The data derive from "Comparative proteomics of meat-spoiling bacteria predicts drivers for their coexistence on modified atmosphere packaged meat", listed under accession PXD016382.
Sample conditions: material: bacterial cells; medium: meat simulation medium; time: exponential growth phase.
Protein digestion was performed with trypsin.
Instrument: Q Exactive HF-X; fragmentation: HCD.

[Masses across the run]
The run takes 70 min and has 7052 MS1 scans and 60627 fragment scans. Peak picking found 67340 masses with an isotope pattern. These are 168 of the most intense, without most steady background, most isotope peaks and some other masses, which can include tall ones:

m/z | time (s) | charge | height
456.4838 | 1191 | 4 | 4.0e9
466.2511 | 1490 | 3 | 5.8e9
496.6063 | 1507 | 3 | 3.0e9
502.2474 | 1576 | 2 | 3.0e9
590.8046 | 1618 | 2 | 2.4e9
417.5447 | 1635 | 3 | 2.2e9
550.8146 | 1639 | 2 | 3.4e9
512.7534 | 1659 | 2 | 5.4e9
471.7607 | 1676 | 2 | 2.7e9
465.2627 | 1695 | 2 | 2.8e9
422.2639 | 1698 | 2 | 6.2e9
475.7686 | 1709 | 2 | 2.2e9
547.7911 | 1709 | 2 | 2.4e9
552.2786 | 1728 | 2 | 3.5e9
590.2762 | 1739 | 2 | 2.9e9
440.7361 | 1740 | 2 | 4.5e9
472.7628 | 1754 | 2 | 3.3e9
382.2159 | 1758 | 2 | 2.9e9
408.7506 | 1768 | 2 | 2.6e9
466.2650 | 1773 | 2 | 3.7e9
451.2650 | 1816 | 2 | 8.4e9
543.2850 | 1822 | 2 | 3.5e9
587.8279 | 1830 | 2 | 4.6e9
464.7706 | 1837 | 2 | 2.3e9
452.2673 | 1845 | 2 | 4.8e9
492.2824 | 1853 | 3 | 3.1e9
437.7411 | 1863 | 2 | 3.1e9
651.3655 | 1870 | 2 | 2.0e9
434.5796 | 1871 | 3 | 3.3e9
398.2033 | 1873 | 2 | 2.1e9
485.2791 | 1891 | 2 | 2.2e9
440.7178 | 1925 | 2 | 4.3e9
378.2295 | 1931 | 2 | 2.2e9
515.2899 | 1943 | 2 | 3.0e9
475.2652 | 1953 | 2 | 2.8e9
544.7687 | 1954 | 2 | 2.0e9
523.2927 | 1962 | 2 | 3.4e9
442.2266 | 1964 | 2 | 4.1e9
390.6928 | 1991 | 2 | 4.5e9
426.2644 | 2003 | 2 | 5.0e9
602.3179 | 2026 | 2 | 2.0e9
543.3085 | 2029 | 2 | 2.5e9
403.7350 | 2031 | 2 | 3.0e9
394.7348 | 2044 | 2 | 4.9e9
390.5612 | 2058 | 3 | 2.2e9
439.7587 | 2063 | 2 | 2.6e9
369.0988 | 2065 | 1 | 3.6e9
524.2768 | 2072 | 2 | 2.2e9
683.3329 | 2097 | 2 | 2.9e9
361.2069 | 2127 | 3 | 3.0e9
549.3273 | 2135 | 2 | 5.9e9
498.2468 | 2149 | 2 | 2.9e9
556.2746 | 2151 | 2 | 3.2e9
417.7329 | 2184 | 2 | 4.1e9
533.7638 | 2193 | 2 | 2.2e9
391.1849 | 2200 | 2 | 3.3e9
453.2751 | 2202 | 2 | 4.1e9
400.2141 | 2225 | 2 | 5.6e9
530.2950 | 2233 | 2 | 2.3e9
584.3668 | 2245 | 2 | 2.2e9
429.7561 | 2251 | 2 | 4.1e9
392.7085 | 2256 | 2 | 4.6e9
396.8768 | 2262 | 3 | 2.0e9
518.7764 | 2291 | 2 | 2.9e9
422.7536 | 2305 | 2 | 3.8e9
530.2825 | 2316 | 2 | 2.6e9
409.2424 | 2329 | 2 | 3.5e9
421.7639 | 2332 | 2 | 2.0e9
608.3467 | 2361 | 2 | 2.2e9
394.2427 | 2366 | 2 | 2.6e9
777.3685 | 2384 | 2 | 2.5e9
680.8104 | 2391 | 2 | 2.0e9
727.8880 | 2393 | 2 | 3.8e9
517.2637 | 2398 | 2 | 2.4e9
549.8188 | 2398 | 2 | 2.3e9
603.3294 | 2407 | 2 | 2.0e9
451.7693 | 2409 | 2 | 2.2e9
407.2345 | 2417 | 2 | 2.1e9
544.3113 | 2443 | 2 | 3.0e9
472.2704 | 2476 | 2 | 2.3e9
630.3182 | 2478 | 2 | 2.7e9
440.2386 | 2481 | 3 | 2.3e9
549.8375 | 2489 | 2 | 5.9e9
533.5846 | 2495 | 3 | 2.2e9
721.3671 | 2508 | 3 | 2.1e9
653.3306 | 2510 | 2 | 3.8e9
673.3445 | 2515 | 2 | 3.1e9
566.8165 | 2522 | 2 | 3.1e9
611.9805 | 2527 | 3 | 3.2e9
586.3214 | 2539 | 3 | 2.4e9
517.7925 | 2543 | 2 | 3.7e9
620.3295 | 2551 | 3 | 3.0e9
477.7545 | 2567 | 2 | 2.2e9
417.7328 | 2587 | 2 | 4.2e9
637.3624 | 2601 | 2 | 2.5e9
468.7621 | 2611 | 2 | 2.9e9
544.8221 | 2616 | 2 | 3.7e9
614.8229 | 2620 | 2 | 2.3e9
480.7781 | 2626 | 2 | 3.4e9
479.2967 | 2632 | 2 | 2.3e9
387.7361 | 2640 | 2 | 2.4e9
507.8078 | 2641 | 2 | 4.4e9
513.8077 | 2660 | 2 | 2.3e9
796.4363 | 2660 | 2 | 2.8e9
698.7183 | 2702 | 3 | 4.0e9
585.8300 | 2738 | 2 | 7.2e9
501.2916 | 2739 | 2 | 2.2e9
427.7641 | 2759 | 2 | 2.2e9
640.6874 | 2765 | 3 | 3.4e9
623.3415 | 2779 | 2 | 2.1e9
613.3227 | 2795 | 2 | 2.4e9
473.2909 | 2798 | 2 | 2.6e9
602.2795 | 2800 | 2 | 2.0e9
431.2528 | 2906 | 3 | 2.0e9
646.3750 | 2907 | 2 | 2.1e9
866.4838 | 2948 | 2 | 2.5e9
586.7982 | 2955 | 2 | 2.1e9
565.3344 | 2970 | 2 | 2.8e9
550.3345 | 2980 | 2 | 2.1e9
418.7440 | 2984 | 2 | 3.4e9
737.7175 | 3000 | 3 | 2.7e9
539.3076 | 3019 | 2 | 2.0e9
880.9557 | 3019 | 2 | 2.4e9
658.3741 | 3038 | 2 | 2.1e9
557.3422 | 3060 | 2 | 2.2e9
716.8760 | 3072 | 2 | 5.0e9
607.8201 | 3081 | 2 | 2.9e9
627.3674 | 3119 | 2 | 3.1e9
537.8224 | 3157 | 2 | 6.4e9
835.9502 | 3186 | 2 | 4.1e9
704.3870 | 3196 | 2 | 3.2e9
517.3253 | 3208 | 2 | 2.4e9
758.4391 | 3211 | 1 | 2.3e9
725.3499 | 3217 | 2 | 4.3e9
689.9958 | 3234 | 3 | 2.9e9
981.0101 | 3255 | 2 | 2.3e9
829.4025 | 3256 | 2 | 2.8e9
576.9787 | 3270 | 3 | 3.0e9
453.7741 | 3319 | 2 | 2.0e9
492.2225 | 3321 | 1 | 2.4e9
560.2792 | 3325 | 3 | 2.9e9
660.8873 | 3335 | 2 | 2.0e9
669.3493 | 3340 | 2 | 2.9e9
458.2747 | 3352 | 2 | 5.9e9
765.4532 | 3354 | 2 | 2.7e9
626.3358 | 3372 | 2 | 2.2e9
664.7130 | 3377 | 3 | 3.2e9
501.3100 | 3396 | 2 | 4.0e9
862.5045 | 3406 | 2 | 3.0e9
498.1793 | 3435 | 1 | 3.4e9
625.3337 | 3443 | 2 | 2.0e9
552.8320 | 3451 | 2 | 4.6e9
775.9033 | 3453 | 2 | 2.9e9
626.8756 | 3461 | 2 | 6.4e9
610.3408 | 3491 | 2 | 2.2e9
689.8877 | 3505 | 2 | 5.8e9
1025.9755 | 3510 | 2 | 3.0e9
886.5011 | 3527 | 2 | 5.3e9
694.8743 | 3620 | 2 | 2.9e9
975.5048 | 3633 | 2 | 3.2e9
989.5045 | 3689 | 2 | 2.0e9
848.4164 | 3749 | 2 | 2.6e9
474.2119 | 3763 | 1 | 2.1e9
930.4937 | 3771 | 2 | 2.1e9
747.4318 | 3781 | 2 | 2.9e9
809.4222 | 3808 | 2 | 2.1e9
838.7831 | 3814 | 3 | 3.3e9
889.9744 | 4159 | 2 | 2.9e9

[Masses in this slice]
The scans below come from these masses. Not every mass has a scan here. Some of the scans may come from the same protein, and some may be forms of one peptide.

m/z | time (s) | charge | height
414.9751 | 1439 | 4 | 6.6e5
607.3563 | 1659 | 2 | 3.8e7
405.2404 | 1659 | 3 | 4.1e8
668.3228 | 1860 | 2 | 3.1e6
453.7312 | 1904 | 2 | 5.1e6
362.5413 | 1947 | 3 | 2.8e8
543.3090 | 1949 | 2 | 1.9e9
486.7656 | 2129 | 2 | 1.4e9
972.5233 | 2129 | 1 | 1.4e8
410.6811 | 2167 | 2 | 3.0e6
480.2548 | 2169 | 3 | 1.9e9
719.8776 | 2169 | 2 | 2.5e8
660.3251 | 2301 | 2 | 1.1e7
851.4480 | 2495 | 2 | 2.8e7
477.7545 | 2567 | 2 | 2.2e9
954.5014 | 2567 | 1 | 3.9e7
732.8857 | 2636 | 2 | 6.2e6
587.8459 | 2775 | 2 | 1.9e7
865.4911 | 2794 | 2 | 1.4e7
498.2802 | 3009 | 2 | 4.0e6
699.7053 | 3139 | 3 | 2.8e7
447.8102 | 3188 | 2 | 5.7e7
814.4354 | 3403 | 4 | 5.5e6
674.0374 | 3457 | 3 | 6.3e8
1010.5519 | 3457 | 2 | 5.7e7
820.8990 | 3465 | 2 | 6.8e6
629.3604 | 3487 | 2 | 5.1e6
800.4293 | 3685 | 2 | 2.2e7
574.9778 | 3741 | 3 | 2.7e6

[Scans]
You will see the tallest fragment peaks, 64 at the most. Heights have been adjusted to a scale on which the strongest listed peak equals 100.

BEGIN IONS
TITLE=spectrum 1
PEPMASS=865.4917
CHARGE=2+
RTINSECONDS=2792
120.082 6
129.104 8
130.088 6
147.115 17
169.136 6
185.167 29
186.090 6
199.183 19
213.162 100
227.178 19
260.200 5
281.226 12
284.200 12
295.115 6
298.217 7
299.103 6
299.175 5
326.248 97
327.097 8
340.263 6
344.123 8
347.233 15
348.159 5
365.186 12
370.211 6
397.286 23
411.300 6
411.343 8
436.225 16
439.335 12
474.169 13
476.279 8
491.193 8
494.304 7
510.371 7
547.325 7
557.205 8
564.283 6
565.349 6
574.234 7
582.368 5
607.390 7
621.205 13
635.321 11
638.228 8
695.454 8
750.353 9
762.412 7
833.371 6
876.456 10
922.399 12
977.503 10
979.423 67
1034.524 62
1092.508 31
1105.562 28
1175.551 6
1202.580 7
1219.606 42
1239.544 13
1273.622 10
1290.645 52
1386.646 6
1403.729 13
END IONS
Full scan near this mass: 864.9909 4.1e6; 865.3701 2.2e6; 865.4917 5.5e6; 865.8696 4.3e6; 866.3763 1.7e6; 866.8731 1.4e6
Proposed sequence: VLLIANAGTNNTAESIK selected as M+1
Conf.: 99%
Protein: 4-hydroxy-tetrahydrodipicolinate synthase (dapA, A0ABS7V394)
Peak labels: 147.115 y1 | 260.200 y2 | 347.233 y3 | 476.279 y4 | 762.412 y7 | 876.456 y8 | 977.503 y9 | 1034.524 y10 | 1105.562 y11 | 1219.606 y12 | 1290.645 y13 | 1403.729 y14 | 213.162 b2 | 326.248 b3 | 439.335 b4 | 510.371 b5 | 695.454 b7 | 129.104 y1-H2O | 130.088 y1-NH3 | 1202.580 y12-NH3 | 1273.622 y13-NH3 | 607.390 b6-NH3 | 185.167 a2 | 186.090 internal AN | 199.183 internal LL-CO | 227.178 internal LL | 298.217 internal LIA | 299.175 internal IAN | 340.263 internal LLI | 370.211 internal IANA | 411.300 internal LLIA

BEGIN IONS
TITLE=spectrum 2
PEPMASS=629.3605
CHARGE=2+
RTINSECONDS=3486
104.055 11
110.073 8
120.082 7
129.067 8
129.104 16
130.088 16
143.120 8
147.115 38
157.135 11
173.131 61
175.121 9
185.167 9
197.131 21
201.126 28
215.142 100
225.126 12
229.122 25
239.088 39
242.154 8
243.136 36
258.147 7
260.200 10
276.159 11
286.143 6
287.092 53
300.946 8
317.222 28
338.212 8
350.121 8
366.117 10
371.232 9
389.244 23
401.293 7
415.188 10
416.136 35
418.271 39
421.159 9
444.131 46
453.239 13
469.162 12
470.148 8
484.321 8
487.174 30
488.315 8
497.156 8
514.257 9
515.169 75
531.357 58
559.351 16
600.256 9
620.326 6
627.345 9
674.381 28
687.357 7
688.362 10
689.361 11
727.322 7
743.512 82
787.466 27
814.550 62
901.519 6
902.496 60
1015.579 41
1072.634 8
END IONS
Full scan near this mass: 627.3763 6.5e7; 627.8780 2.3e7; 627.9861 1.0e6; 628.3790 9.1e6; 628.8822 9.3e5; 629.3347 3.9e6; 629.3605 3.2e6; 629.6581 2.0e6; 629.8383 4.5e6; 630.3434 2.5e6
Proposed sequence: EIIDLDAVLEK
Conf.: 99%
Protein: ABC transporter ATP-binding protein (KIJ07_03170, A0ABS7V396)
Peak labels: 147.115 y1 | 276.159 y2 | 389.244 y3 | 488.315 y4 | 559.351 y5 | 674.381 y6 | 787.466 y7 | 902.496 y8 | 1015.579 y9 | 243.136 b2 | 129.104 y1-H2O | 130.088 y1-NH3 | 258.147 y2-H2O | 371.232 y3-H2O | 225.126 b2-H2O | 338.212 b3-H2O | 453.239 b4-H2O | 215.142 a2 | 286.143 internal DAV | 415.188 internal DLDA

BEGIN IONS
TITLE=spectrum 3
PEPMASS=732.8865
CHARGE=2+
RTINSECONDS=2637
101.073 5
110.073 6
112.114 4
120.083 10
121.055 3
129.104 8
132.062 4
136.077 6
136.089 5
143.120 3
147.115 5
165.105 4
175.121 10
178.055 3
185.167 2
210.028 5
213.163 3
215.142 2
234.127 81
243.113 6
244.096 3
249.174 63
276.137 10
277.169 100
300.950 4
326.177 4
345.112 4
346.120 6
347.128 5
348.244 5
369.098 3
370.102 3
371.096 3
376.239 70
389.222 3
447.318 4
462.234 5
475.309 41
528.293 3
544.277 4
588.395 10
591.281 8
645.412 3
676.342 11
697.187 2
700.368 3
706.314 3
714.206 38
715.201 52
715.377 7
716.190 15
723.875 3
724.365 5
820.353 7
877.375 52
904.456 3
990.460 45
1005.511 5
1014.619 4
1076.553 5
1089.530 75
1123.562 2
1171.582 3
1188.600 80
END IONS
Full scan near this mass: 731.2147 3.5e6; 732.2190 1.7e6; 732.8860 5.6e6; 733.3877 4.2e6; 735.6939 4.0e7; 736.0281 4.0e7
Proposed sequence: [+26.0157]-IHVVLGNDETGER
Conf.: 75%
Alternatives: none of these (25%)
Protein: Large ribosomal subunit protein bL33 (rpmG, A0AB35FXF1), if the peptide is right
Peak labels: 175.121 y1 | 462.234 y4 | 591.281 y5 | 706.314 y6 | 820.353 y7 | 877.375 y8 | 990.460 y9 | 1089.530 y10 | 1188.600 y11 | 277.169 b2 | 376.239 b3 | 475.309 b4 | 588.395 b5 | 645.412 b6 | 1171.582 y11-NH3 | 544.277 b10-NH3^2 | 112.114 a1 | 249.174 a2 | 348.244 a3 | 723.875 prec-H2O^2 | 724.365 prec-NH3^2 | 185.167 internal VL-CO | 213.163 internal VL | 110.073 Imm-H

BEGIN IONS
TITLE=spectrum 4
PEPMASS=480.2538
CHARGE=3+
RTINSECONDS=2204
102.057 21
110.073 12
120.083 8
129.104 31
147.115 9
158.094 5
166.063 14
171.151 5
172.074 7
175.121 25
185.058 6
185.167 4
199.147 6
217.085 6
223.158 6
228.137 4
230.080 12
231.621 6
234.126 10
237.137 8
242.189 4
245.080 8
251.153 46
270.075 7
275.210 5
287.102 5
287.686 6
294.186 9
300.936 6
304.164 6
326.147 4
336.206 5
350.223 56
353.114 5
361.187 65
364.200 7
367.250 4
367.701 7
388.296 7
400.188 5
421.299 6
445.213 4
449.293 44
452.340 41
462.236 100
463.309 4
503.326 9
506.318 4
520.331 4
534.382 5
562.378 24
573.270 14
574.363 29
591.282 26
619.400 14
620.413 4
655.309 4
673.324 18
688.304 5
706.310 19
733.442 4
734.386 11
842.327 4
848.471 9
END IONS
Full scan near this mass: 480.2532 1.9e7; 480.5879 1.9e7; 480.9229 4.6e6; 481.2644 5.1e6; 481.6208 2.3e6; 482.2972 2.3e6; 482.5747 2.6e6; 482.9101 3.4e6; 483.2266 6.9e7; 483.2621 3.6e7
Proposed sequence: IHVVLGNDETGER
Conf.: 99%
Protein: Large ribosomal subunit protein bL33 (rpmG, A0AB35FXF1)
Peak labels: 175.121 y1 | 304.164 y2 | 361.187 y3 | 462.236 y4 | 231.621 y4^2 | 591.282 y5 | 706.310 y6 | 251.153 b2 | 350.223 b3 | 449.293 b4 | 562.378 b5 | 619.400 b6 | 733.442 b7 | 848.471 b8 | 158.094 y1-NH3 | 445.213 y4-NH3 | 573.270 y5-H2O | 688.304 y6-H2O | 223.158 a2 | 421.299 a4 | 534.382 a5 | 171.151 internal VV-CO | 172.074 internal GN | 199.147 internal VV | 217.085 internal DE-CO | 230.080 internal ND | 237.137 internal HV | 245.080 internal DE | 287.102 internal GND | 336.206 internal HVV | 400.188 internal LGND | 102.057 Imm-E | 110.073 Imm-H

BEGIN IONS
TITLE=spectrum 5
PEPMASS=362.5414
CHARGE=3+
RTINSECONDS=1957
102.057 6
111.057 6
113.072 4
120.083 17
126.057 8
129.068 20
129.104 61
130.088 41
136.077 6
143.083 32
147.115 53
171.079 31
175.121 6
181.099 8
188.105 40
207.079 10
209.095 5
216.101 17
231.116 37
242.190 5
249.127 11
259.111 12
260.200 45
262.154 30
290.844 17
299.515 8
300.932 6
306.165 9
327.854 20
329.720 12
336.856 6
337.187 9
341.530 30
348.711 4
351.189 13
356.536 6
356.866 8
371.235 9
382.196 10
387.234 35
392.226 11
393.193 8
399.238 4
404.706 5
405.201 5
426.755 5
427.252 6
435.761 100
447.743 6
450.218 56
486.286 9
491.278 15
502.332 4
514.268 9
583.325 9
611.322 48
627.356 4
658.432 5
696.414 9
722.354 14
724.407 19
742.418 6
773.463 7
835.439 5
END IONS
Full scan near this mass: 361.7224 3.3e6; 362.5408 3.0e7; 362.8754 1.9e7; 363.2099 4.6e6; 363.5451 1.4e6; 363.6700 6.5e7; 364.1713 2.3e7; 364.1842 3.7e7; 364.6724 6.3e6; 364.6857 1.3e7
Proposed sequence: NTPDRLELK
Conf.: 99%
Protein: Large ribosomal subunit protein bL33 (rpmG, A0AB35FXF1)
Peak labels: 147.115 y1 | 260.200 y2 | 502.332 y4 | 658.432 y5 | 329.720 y5^2 | 773.463 y6 | 387.234 y6^2 | 435.761 y7^2 | 290.844 y7^3 | 486.286 y8^2 | 216.101 b2 | 129.104 y1-H2O | 130.088 y1-NH3 | 242.190 y2-H2O | 371.235 y3-H2O | 426.755 y7-H2O^2 | 427.252 y7-NH3^2 | 404.706 b7-H2O^2 | 405.201 b7-NH3^2 | 188.105 a2 | 356.536 prec-H2O^3 | 356.866 prec-NH3^3 | 399.238 internal RLE | 514.268 internal DRLE | 611.322 internal PDRLE | 724.407 internal PDRLEL | 102.057 Imm-E

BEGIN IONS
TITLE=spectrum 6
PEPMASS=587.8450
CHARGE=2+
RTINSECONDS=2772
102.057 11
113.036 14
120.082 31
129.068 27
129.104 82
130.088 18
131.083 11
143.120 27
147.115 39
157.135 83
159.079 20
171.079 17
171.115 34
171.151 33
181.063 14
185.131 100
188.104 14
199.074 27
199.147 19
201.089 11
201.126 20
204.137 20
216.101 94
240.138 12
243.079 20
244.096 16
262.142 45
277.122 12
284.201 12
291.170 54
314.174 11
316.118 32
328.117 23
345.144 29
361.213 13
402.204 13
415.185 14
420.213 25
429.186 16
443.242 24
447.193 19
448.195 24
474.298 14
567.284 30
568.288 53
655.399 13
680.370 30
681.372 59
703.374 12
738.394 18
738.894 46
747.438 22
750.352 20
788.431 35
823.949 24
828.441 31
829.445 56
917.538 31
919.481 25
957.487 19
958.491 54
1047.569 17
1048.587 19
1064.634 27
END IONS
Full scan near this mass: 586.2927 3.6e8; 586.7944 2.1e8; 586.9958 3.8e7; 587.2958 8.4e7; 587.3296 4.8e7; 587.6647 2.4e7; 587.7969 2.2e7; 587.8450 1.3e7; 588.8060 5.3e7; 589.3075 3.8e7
Proposed sequence: SAVGLTVDSVVK
Conf.: 90%
Protein: 4-hydroxy-tetrahydrodipicolinate synthase (dapA, A0ABS7V394)
Peak labels: 147.115 y1 | 747.438 y7 | 917.538 y9 | 159.079 b2 | 129.104 y1-H2O | 130.088 y1-NH3 | 240.138 b3-H2O | 131.083 a2

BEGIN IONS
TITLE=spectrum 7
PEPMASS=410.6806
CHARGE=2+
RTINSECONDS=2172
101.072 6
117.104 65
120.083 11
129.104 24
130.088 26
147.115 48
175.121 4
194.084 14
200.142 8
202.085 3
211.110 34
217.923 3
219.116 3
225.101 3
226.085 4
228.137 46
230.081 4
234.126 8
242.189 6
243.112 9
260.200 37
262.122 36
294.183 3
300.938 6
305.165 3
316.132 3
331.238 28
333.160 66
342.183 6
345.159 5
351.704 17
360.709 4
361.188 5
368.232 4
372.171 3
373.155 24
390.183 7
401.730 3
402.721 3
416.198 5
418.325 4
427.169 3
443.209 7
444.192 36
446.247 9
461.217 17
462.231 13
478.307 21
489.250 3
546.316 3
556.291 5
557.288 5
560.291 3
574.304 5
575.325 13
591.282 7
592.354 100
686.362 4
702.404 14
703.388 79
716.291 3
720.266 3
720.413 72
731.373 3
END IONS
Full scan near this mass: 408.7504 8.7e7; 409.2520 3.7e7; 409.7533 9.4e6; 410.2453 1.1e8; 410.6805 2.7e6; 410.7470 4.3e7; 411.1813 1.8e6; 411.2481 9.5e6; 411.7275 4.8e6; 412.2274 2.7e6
Proposed sequence: unidentified

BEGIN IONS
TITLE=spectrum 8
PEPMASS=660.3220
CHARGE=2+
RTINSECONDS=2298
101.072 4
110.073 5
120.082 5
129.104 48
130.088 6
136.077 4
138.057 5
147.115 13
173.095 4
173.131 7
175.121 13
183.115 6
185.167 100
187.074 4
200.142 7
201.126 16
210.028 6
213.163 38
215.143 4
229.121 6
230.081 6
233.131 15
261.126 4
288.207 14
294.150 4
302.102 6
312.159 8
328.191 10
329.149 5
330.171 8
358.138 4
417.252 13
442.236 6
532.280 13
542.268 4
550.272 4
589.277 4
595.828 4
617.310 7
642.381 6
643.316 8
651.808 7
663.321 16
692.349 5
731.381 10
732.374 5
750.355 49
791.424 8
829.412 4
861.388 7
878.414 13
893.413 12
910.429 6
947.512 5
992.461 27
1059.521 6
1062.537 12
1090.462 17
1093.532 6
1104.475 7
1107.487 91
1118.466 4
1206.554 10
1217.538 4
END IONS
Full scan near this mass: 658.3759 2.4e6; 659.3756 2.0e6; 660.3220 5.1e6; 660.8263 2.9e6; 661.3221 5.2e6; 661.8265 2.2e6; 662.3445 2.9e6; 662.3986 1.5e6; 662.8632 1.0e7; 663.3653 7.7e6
Proposed sequence: IVDNQSMDELR
Conf.: 90%
Protein: ABC transporter ATP-binding protein (KIJ07_03170, A0ABS7V396)
Peak labels: 175.121 y1 | 288.207 y2 | 417.252 y3 | 532.280 y4 | 663.321 y5 | 750.355 y6 | 878.414 y7 | 992.461 y8 | 1107.487 y9 | 1206.554 y10 | 213.163 b2 | 328.191 b3 | 442.236 b4 | 861.388 y7-NH3 | 1090.462 y9-NH3 | 185.167 a2 | 651.808 prec-NH3^2 | 230.081 internal DN | 329.149 internal VDN | 358.138 internal DNQ | 101.072 Imm-Q

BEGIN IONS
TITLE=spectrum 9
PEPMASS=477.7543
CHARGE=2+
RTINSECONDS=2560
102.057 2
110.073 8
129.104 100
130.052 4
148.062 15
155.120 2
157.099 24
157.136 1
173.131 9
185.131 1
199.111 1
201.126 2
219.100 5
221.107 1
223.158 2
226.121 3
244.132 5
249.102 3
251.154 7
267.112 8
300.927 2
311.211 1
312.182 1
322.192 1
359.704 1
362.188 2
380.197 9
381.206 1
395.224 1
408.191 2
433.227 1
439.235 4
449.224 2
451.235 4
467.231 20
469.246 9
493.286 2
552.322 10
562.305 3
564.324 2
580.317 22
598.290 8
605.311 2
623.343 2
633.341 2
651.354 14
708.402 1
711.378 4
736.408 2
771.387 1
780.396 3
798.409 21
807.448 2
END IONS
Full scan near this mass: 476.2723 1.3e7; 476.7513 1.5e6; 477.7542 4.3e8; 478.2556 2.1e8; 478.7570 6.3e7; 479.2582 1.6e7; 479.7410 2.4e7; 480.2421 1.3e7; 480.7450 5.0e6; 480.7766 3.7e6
Proposed sequence: GVSLEHLAE
Conf.: 99%
Protein: Small ribosomal subunit protein uS5 (rpsE, A0AB35FZU4)
Peak labels: 148.062 y1 | 219.100 y2 | 469.246 y4 | 598.290 y5 | 711.378 y6 | 798.409 y7 | 157.099 b2 | 244.132 b3 | 736.408 b7 | 807.448 b8 | 130.052 y1-H2O | 451.235 y4-H2O | 780.396 y7-H2O | 226.121 b3-H2O | 605.311 b6-H2O | 359.704 b7-H2O^2 | 395.224 b8-H2O^2 | 129.104 a2 | 157.136 internal LA-CO | 173.131 internal SL-CO | 185.131 internal LA | 201.126 internal SL | 223.158 internal HL-CO | 249.102 internal EH-H2O | 251.154 internal HL | 267.112 internal EH | 322.192 internal HLA | 362.188 internal LEH-H2O | 380.197 internal LEH | 467.231 internal SLEH | 493.286 internal LEHL | 102.057 Imm-E | 110.073 Imm-H

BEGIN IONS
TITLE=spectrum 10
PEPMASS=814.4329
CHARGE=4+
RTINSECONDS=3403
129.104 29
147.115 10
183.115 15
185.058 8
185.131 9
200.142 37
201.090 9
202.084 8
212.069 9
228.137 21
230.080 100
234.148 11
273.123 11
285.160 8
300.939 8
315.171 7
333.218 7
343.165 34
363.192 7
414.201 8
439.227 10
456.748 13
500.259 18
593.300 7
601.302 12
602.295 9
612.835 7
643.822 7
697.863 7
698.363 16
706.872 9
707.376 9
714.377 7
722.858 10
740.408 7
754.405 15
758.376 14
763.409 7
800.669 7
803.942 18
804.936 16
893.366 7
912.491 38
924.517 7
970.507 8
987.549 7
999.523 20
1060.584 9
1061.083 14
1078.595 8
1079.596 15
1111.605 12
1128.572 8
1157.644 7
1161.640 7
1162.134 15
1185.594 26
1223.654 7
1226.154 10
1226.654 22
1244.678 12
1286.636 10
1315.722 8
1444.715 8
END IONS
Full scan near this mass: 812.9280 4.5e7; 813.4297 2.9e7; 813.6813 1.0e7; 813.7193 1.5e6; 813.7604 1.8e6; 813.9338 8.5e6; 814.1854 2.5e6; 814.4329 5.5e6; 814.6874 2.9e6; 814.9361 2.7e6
Proposed sequence: QVIDYLLSHGTQGLVIAGTTGESPTLTHSEK selected as M+2
Conf.: 85%
Alternatives: none of these (15%)
Protein: 4-hydroxy-tetrahydrodipicolinate synthase (dapA, A0ABS7V394)
Peak labels: 147.115 y1 | 363.192 y3 | 601.302 y5 | 912.491 y8 | 456.748 y8^2 | 999.523 y9 | 500.259 y9^2 | 1128.572 y10 | 1185.594 y11 | 593.300 y11^2 | 1286.636 y12 | 643.822 y12^2 | 1444.715 y14 | 722.858 y14^2 | 758.376 y15^2 | 228.137 b2 | 706.872 b13^2 | 763.409 b14^2 | 129.104 y1-H2O | 439.227 b4-NH3 | 602.295 b5-NH3 | 697.863 b13-H2O^2 | 698.363 b13-NH3^2 | 754.405 b14-H2O^2 | 803.942 b15-H2O^2 | 924.517 b18-H2O^2 | 200.142 a2 | 185.131 internal IA | 707.376 b13^2+i

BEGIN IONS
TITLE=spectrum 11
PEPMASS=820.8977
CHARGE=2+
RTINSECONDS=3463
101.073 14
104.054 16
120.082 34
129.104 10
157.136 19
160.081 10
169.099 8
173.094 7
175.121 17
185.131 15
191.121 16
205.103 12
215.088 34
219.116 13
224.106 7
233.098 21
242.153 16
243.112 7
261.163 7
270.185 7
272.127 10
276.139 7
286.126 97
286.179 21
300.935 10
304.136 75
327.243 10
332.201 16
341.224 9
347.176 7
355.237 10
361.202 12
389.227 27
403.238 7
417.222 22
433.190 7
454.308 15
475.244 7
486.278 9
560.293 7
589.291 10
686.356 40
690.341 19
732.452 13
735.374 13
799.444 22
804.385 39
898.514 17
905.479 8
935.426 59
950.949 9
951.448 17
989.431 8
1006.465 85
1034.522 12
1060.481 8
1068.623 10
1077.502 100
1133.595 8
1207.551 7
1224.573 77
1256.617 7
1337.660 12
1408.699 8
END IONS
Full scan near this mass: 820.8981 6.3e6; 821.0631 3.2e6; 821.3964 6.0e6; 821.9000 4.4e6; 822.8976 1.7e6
Proposed sequence: MTALFAAMNTNNWR
Conf.: 99%
Protein: 4-hydroxy-tetrahydrodipicolinate synthase (dapA, A0ABS7V394)
Peak labels: 175.121 y1 | 361.202 y2 | 475.244 y3 | 589.291 y4 | 690.341 y5 | 804.385 y6 | 935.426 y7 | 1006.465 y8 | 1077.502 y9 | 1224.573 y10 | 1337.660 y11 | 1408.699 y12 | 233.098 b2 | 304.136 b3 | 417.222 b4 | 951.448 b9 | 989.431 y8-NH3 | 1060.481 y9-NH3 | 1207.551 y10-NH3 | 215.088 b2-H2O | 286.126 b3-H2O | 205.103 a2 | 276.139 a3 | 389.227 a4 | 157.136 internal AL-CO | 173.094 internal TA | 185.131 internal AL | 261.163 internal LF | 286.179 internal TAL | 332.201 internal ALF | 403.238 internal ALFA | 104.054 Imm-M | 120.082 Imm-F
Apparently also in the isolation window: AFQNVASFDDTMVEAVSDETRK, 3+, precursor 820.73. Ions: 219.116 b2 | 347.176 b3 | 560.293 b5 | 735.374 y6 | 905.479 y8 | 1034.522 y9 | 1133.595 y10

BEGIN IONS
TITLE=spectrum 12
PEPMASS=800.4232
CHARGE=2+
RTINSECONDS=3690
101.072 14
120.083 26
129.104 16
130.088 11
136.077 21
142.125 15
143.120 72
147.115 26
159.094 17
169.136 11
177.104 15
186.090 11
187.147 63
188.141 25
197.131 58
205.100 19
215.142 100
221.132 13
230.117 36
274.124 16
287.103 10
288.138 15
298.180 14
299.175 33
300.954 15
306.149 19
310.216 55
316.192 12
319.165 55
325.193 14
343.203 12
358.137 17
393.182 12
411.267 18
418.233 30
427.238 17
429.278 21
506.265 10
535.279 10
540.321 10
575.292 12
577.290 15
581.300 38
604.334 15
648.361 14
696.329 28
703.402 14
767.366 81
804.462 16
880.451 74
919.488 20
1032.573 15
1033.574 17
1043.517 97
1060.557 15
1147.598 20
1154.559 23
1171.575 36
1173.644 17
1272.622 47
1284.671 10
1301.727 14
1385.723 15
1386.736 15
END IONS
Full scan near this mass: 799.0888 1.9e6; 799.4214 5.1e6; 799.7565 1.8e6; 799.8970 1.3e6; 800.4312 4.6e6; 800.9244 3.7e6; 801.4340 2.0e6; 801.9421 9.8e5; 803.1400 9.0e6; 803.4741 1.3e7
Proposed sequence: LTLTQYIADYVGDK
Conf.: 90%
Protein: 4-hydroxy-tetrahydrodipicolinate synthase (dapA, A0ABS7V394)
Peak labels: 147.115 y1 | 319.165 y3 | 418.233 y4 | 581.300 y5 | 696.329 y6 | 767.366 y7 | 880.451 y8 | 1043.517 y9 | 1171.575 y10 | 1272.622 y11 | 1385.723 y12 | 215.142 b2 | 429.278 b4 | 129.104 y1-H2O | 130.088 y1-NH3 | 1154.559 y10-NH3 | 577.290 y10-H2O^2 | 197.131 b2-H2O | 310.216 b3-H2O | 411.267 b4-H2O | 187.147 a2 | 230.117 internal TQ | 298.180 internal TLT-H2O | 316.192 internal TLT | 325.193 internal LTQ-H2O | 343.203 internal LTQ | 393.182 internal TQY | 506.265 internal LTQY | 101.072 Imm-Q | 136.077 Imm-Y | 1386.736 y12+i

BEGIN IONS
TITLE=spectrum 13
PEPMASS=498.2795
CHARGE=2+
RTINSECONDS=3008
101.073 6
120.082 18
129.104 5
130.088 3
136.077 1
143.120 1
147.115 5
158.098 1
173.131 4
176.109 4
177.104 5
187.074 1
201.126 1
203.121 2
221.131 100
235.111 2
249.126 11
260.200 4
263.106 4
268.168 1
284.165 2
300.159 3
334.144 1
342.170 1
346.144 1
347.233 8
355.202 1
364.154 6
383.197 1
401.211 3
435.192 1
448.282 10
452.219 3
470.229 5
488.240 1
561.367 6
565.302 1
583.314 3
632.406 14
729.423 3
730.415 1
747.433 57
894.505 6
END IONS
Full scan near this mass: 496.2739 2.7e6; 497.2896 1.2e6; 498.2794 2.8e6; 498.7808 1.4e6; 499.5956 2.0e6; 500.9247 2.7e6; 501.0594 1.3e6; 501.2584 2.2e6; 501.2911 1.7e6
Proposed sequence: TFDALTSLK
Conf.: 99%
Protein: Small ribosomal subunit protein uS5 (rpsE, A0AB35FZU4)
Peak labels: 147.115 y1 | 260.200 y2 | 347.233 y3 | 448.282 y4 | 561.367 y5 | 632.406 y6 | 747.433 y7 | 894.505 y8 | 249.126 b2 | 364.154 b3 | 435.192 b4 | 129.104 y1-H2O | 130.088 y1-NH3 | 729.423 y7-H2O | 346.144 b3-H2O | 221.131 a2 | 173.131 internal SL-CO | 187.074 internal DA | 201.126 internal SL | 235.111 internal FD-CO | 263.106 internal FD | 300.159 internal DAL | 334.144 internal FDA | 401.211 internal DALT | 120.082 Imm-F

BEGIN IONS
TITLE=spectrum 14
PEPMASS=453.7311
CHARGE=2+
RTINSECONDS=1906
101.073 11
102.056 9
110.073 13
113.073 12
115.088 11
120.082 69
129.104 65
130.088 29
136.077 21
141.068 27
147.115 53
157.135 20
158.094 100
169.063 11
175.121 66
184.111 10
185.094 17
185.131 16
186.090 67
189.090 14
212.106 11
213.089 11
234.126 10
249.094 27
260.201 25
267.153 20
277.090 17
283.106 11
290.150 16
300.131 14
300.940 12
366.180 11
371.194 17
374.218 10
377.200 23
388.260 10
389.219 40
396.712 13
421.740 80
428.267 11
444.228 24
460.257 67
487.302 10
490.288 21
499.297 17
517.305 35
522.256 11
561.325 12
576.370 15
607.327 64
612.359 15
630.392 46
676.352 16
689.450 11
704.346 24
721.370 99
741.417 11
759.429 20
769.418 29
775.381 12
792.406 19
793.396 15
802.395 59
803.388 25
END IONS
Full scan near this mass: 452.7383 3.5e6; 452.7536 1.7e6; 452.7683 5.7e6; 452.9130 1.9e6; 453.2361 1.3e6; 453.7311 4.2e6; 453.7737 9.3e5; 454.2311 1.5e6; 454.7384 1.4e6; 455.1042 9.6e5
Proposed sequence: NANFAVDR
Conf.: 99%
Protein: ABC transporter ATP-binding protein (KIJ07_03170, A0ABS7V396)
Peak labels: 175.121 y1 | 290.150 y2 | 389.219 y3 | 460.257 y4 | 607.327 y5 | 721.370 y6 | 792.406 y7 | 396.712 y7^2 | 186.090 b2 | 300.131 b3 | 704.346 y6-NH3 | 775.381 y7-NH3 | 169.063 b2-NH3 | 283.106 b3-NH3 | 158.094 a2 | 120.082 Imm-F
Apparently also in the isolation window: M[+15.9949]EIEQLK, 2+, precursor 453.74. Ions: 147.115 y1 | 260.201 y2 | 277.090 b2 | 388.260 y3 | 517.305 y4 | 630.392 y5 | 759.429 y6

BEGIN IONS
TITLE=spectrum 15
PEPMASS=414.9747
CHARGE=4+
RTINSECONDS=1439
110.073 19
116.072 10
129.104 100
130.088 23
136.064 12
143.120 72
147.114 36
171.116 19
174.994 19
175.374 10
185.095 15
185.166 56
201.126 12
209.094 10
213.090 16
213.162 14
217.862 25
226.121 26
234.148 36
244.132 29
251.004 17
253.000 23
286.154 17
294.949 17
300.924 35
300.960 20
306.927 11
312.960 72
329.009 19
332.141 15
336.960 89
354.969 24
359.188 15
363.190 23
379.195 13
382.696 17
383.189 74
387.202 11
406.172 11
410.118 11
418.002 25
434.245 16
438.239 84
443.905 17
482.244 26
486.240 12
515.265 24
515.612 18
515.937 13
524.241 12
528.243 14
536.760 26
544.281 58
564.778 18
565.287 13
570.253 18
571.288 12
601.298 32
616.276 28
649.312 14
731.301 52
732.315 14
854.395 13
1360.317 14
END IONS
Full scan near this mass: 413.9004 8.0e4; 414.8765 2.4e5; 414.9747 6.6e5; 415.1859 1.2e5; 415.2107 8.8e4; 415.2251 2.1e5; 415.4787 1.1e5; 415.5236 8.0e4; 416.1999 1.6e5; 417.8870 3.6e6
Proposed sequence: LVDKNPDQRVEESK
Conf.: 99%
Protein: ABC transporter ATP-binding protein (KIJ07_03170, A0ABS7V396)
Peak labels: 147.114 y1 | 234.148 y2 | 363.190 y3 | 438.239 y7^2 | 544.281 y9^2 | 601.298 y10^2 | 443.905 y11^3 | 482.244 y12^3 | 515.265 y13^3 | 213.162 b2 | 129.104 y1-H2O | 130.088 y1-NH3 | 383.189 b7-NH3^2 | 185.166 a2

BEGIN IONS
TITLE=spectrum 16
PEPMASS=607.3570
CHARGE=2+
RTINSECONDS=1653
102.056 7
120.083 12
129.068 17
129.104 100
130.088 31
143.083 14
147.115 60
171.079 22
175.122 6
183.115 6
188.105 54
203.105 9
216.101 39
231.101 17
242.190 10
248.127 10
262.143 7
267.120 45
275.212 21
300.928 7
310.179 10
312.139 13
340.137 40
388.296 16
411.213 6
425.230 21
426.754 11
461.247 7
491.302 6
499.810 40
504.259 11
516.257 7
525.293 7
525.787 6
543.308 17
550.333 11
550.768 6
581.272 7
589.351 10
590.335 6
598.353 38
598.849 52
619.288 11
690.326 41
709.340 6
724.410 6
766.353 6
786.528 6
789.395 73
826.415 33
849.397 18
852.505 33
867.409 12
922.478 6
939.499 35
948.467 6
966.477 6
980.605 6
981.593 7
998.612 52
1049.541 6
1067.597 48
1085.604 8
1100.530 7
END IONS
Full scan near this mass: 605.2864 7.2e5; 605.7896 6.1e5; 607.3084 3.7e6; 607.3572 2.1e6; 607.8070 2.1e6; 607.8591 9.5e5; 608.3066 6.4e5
Relative to scan 5, the neutral mass is about 128.10 Da heavier. Shared peaks include scan 5's b2 and y1. Moved by the same mass, divided by the ion's charge: that scan's y2 to 388.296 (y3 here), y5 to 786.528 (y6 here), y7^2 to 499.810 (y8^2 here), y8^2 to 550.333 (y9^2 here).
Proposed sequence: NTPDRLELKK
Conf.: 98%
Protein: Large ribosomal subunit protein bL33 (rpmG, A0AB35FXF1)
Peak labels: 147.115 y1 | 275.212 y2 | 388.296 y3 | 786.528 y6 | 998.612 y8 | 499.810 y8^2 | 550.333 y9^2 | 216.101 b2 | 826.415 b7 | 939.499 b8 | 1067.597 b9 | 129.104 y1-H2O | 130.088 y1-NH3 | 980.605 y8-H2O | 981.593 y8-NH3 | 922.478 b8-NH3 | 461.247 b8-H2O^2 | 525.293 b9-H2O^2 | 525.787 b9-NH3^2 | 188.105 a2 | 598.353 prec-H2O^2 | 598.849 prec-NH3^2 | 242.190 internal LK | 724.410 internal PDRLEL | 102.056 Imm-E

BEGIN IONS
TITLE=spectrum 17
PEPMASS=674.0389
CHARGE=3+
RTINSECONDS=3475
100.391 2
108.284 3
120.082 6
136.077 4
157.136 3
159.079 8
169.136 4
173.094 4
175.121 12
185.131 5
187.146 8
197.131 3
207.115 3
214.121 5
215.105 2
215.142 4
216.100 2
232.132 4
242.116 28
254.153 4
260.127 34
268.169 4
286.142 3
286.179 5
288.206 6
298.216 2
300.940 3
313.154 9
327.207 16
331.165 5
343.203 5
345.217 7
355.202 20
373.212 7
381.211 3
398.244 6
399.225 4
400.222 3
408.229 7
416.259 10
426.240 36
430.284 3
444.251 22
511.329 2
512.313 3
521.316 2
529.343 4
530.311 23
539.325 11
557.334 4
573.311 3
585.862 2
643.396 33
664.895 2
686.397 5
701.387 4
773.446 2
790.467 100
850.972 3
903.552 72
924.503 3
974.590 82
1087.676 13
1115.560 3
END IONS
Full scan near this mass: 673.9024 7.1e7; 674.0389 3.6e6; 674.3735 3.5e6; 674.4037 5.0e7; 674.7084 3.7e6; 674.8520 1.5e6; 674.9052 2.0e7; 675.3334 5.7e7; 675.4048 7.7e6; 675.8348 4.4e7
Proposed sequence: ATFDALTSLKDAEQVAALR
Conf.: 90%
Protein: Small ribosomal subunit protein uS5 (rpsE, A0AB35FZU4)
Peak labels: 175.121 y1 | 288.206 y2 | 430.284 y4 | 701.387 y13^2 | 850.972 y16^2 | 924.503 y17^2 | 173.094 b2 | 573.311 b11-H2O^2 | 120.082 Imm-F
Apparently also in the isolation window: TGTIAIFINQIR, 2+, precursor 673.90. Ions: 159.079 b2 | 260.127 b3 | 373.212 b4 | 444.251 b5 | 530.311 y4 | 557.334 b6 | 643.396 y5 | 790.467 y6 | 903.552 y7 | 974.590 y8 | 1087.676 y9

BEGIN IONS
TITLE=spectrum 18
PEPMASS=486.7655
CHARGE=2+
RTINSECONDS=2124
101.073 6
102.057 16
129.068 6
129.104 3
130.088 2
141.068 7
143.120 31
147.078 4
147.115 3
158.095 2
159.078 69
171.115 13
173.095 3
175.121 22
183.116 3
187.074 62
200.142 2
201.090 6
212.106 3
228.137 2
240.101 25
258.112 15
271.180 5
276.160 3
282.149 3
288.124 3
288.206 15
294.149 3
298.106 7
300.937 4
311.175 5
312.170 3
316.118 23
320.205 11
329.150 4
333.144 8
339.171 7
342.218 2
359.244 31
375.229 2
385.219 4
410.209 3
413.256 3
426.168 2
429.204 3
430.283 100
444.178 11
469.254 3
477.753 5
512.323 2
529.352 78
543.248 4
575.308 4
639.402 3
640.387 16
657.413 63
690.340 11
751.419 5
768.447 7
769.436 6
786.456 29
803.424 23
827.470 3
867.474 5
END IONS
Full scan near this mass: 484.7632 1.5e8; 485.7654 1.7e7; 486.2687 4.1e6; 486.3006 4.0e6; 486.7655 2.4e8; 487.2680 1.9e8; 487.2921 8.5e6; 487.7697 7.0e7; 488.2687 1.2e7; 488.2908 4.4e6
Against scan 17, the neutral mass is about 1047.58 Da lighter. Recurring here: scan 17's y1, y2 and y4.
Proposed sequence: DAEQVAALR
Conf.: 99%
Protein: Small ribosomal subunit protein uS5 (rpsE, A0AB35FZU4)
Peak labels: 175.121 y1 | 288.206 y2 | 359.244 y3 | 430.283 y4 | 529.352 y5 | 657.413 y6 | 786.456 y7 | 187.074 b2 | 316.118 b3 | 444.178 b4 | 543.248 b5 | 158.095 y1-NH3 | 271.180 y2-NH3 | 342.218 y3-NH3 | 413.256 y4-NH3 | 512.323 y5-NH3 | 640.387 y6-NH3 | 768.447 y7-H2O | 769.436 y7-NH3 | 385.219 y7-NH3^2 | 298.106 b3-H2O | 426.168 b4-H2O | 159.078 a2 | 288.124 a3 | 173.095 internal AE-CO | 200.142 internal QV-CO | 201.090 internal AE | 228.137 internal QV | 240.101 internal EQ-H2O | 258.112 internal EQ | 329.150 internal AEQ | 101.073 Imm-Q | 102.057 Imm-E
Apparently also in the isolation window: AVLDEAVEK, 2+, precursor 487.27. Ions: 147.115 y1 | 171.115 b2 | 276.160 y2 | 375.229 y3 | 575.308 y5 | 690.340 y6 | 803.424 y7

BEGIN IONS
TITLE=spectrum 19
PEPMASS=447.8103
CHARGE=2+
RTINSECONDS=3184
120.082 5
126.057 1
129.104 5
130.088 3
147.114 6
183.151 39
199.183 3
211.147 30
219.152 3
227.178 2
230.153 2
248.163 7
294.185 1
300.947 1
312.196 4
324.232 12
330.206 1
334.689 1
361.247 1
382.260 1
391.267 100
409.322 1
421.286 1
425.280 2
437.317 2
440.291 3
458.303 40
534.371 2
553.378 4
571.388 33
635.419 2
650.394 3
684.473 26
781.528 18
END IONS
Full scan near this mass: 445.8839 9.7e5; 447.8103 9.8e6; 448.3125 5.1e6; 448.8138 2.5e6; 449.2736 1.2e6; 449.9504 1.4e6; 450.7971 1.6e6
Proposed sequence: LPILPLTK
Conf.: 99%
Protein: 4-hydroxy-tetrahydrodipicolinate synthase (dapA, A0ABS7V394)
Peak labels: 147.114 y1 | 248.163 y2 | 361.247 y3 | 458.303 y4 | 571.388 y5 | 684.473 y6 | 781.528 y7 | 391.267 y7^2 | 211.147 b2 | 324.232 b3 | 437.317 b4 | 534.371 b5 | 129.104 y1-H2O | 130.088 y1-NH3 | 230.153 y2-H2O | 440.291 y4-H2O | 553.378 y5-H2O | 382.260 y7-H2O^2 | 183.151 a2 | 409.322 a4 | 199.183 internal IL-CO | 227.178 internal IL | 294.185 internal PLT-H2O | 312.196 internal PLT | 421.286 internal PILP | 425.280 internal LPLT | 635.419 internal PILPLT

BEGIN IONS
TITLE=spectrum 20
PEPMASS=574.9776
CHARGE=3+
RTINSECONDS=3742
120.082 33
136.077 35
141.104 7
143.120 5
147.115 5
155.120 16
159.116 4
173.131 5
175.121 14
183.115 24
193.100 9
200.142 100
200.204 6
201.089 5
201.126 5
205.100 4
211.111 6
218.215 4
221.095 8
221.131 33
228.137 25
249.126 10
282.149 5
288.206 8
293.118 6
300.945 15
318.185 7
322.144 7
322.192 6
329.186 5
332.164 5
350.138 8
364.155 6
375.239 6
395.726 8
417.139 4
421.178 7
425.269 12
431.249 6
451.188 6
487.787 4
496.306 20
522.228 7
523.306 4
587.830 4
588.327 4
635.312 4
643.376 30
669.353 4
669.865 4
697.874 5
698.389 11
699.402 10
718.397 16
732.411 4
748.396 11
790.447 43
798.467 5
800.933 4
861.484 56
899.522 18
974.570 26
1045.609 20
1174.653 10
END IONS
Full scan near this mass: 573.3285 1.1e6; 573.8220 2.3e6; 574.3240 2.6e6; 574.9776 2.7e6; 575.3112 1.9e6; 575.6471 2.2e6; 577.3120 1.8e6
Proposed sequence: NLTGYEALAFFAHLR
Conf.: 99%
Protein: ABC transporter ATP-binding protein (KIJ07_03170, A0ABS7V396)
Peak labels: 175.121 y1 | 288.206 y2 | 425.269 y3 | 496.306 y4 | 643.376 y5 | 322.192 y5^2 | 790.447 y6 | 395.726 y6^2 | 861.484 y7 | 431.249 y7^2 | 974.570 y8 | 487.787 y8^2 | 1045.609 y9 | 523.306 y9^2 | 1174.653 y10 | 587.830 y10^2 | 697.874 y12^2 | 748.396 y13^2 | 228.137 b2 | 329.186 b3 | 211.111 b2-NH3 | 200.142 a2 | 193.100 internal GY-CO | 201.089 internal EA | 221.095 internal GY | 293.118 internal YE | 322.144 internal TGY | 350.138 internal GYE | 364.155 internal YEA | 421.178 internal GYEA | 451.188 internal TGYE | 120.082 Imm-F | 136.077 Imm-Y | 588.327 y10^2+i

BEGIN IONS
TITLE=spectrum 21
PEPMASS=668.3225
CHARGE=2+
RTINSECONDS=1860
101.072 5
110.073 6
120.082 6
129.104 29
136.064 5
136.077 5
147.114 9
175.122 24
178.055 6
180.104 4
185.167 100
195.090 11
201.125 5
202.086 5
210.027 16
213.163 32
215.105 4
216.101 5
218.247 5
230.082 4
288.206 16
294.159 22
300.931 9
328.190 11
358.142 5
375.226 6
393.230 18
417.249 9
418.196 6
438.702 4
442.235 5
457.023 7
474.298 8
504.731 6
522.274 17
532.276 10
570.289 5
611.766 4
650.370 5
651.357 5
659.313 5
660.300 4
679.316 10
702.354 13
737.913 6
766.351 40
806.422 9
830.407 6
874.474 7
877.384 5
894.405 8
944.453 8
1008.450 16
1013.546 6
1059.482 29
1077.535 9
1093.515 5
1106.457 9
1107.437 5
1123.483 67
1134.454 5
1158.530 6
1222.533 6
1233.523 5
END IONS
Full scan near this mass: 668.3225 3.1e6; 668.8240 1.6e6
Against scan 8, this peptide measures about 16.00 Da heavier. The peaks in common include scan 8's b2, b3, b4, y1, y2, y3 and y4. Moved by the same mass: scan 8's y5 to 679.316, y6 to 766.351, y7 to 894.405, y8 to 1008.450, y9 to 1123.483.
Proposed sequence: IVDNQSM[+15.9949]DELR
Conf.: 99%
Protein: ABC transporter ATP-binding protein (KIJ07_03170, A0ABS7V396)
Peak labels: 175.122 y1 | 288.206 y2 | 417.249 y3 | 532.276 y4 | 679.316 y5 | 766.351 y6 | 894.405 y7 | 1008.450 y8 | 504.731 y8^2 | 1123.483 y9 | 1222.533 y10 | 213.163 b2 | 328.190 b3 | 442.235 b4 | 570.289 b5 | 702.354 y6-CH4SO | 830.407 y7-CH4SO | 877.384 y7-NH3 | 438.702 y7-H2O^2 | 944.453 y8-CH4SO | 1059.482 y9-CH4SO | 1106.457 y9-NH3 | 185.167 a2 | 659.313 prec-H2O^2 | 202.086 internal DN-CO | 215.105 internal VD | 216.101 internal QS | 230.082 internal DN | 358.142 internal DNQ | 101.072 Imm-Q

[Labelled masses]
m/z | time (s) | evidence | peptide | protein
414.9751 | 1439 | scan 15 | LVDKNPDQRVEESK | ABC transporter ATP-binding protein (A0ABS7V396)
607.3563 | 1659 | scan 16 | NTPDRLELKK | rpmG
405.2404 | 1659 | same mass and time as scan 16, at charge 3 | NTPDRLELKK | rpmG
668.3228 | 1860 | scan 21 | IVDNQSM[+15.9949]DELR | ABC transporter ATP-binding protein (A0ABS7V396)
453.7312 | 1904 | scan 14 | NANFAVDR | ABC transporter ATP-binding protein (A0ABS7V396)
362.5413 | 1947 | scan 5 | NTPDRLELK | rpmG
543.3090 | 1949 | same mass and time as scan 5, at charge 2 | NTPDRLELK | rpmG
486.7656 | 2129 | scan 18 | DAEQVAALR | rpsE
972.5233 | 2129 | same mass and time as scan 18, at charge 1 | DAEQVAALR | rpsE
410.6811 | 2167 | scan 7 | unknown | -
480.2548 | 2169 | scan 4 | IHVVLGNDETGER | rpmG
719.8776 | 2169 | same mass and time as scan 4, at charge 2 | IHVVLGNDETGER | rpmG
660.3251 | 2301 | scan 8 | IVDNQSMDELR | ABC transporter ATP-binding protein (A0ABS7V396)
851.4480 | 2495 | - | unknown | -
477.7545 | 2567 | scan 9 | GVSLEHLAE | rpsE
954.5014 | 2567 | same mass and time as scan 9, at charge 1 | GVSLEHLAE | rpsE
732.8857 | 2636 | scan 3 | [+26.0157]-IHVVLGNDETGER (uncertain) | rpmG, if the peptide is right
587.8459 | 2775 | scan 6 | SAVGLTVDSVVK | dapA
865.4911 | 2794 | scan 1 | VLLIANAGTNNTAESIK selected as M+1 | dapA
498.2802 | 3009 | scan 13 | TFDALTSLK | rpsE
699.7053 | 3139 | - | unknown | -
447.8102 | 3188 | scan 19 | LPILPLTK | dapA
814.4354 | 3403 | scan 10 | QVIDYLLSHGTQGLVIAGTTGESPTLTHSEK selected as M+2 | dapA
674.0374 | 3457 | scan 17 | ATFDALTSLKDAEQVAALR | rpsE
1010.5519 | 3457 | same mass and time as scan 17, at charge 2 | ATFDALTSLKDAEQVAALR | rpsE
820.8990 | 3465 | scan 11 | MTALFAAMNTNNWR | dapA
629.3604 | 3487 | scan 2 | EIIDLDAVLEK | ABC transporter ATP-binding protein (A0ABS7V396)
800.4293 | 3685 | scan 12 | LTLTQYIADYVGDK | dapA
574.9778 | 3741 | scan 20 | NLTGYEALAFFAHLR | ABC transporter ATP-binding protein (A0ABS7V396)

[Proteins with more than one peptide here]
- Scans 1, 6, 10, 11, 12 and 19: 6 peptides of 4-hydroxy-tetrahydrodipicolinate synthase (dapA, A0ABS7V394). These scans cover residues 28-89, 142-153, 217-230 and 271-278 of its 292 residues.
- Scans 2, 8, 14, 15, 20 and 21: 5 peptides of ABC transporter ATP-binding protein (KIJ07_03170, A0ABS7V396). These scans cover residues 19-26, 89-103, 209-219 and 226-250 of its 250 residues.
- Scans 4, 5 and 16: 3 peptides of Large ribosomal subunit protein bL33 (rpmG, A0AB35FXF1). These scans cover residues 3-15 and 25-34 of its 49 residues. Scan 3 may belong here too.
- Scans 9, 13, 17 and 18: 4 peptides of Small ribosomal subunit protein uS5 (rpsE, A0AB35FZU4). These scans cover residues 141-168 of its 168 residues.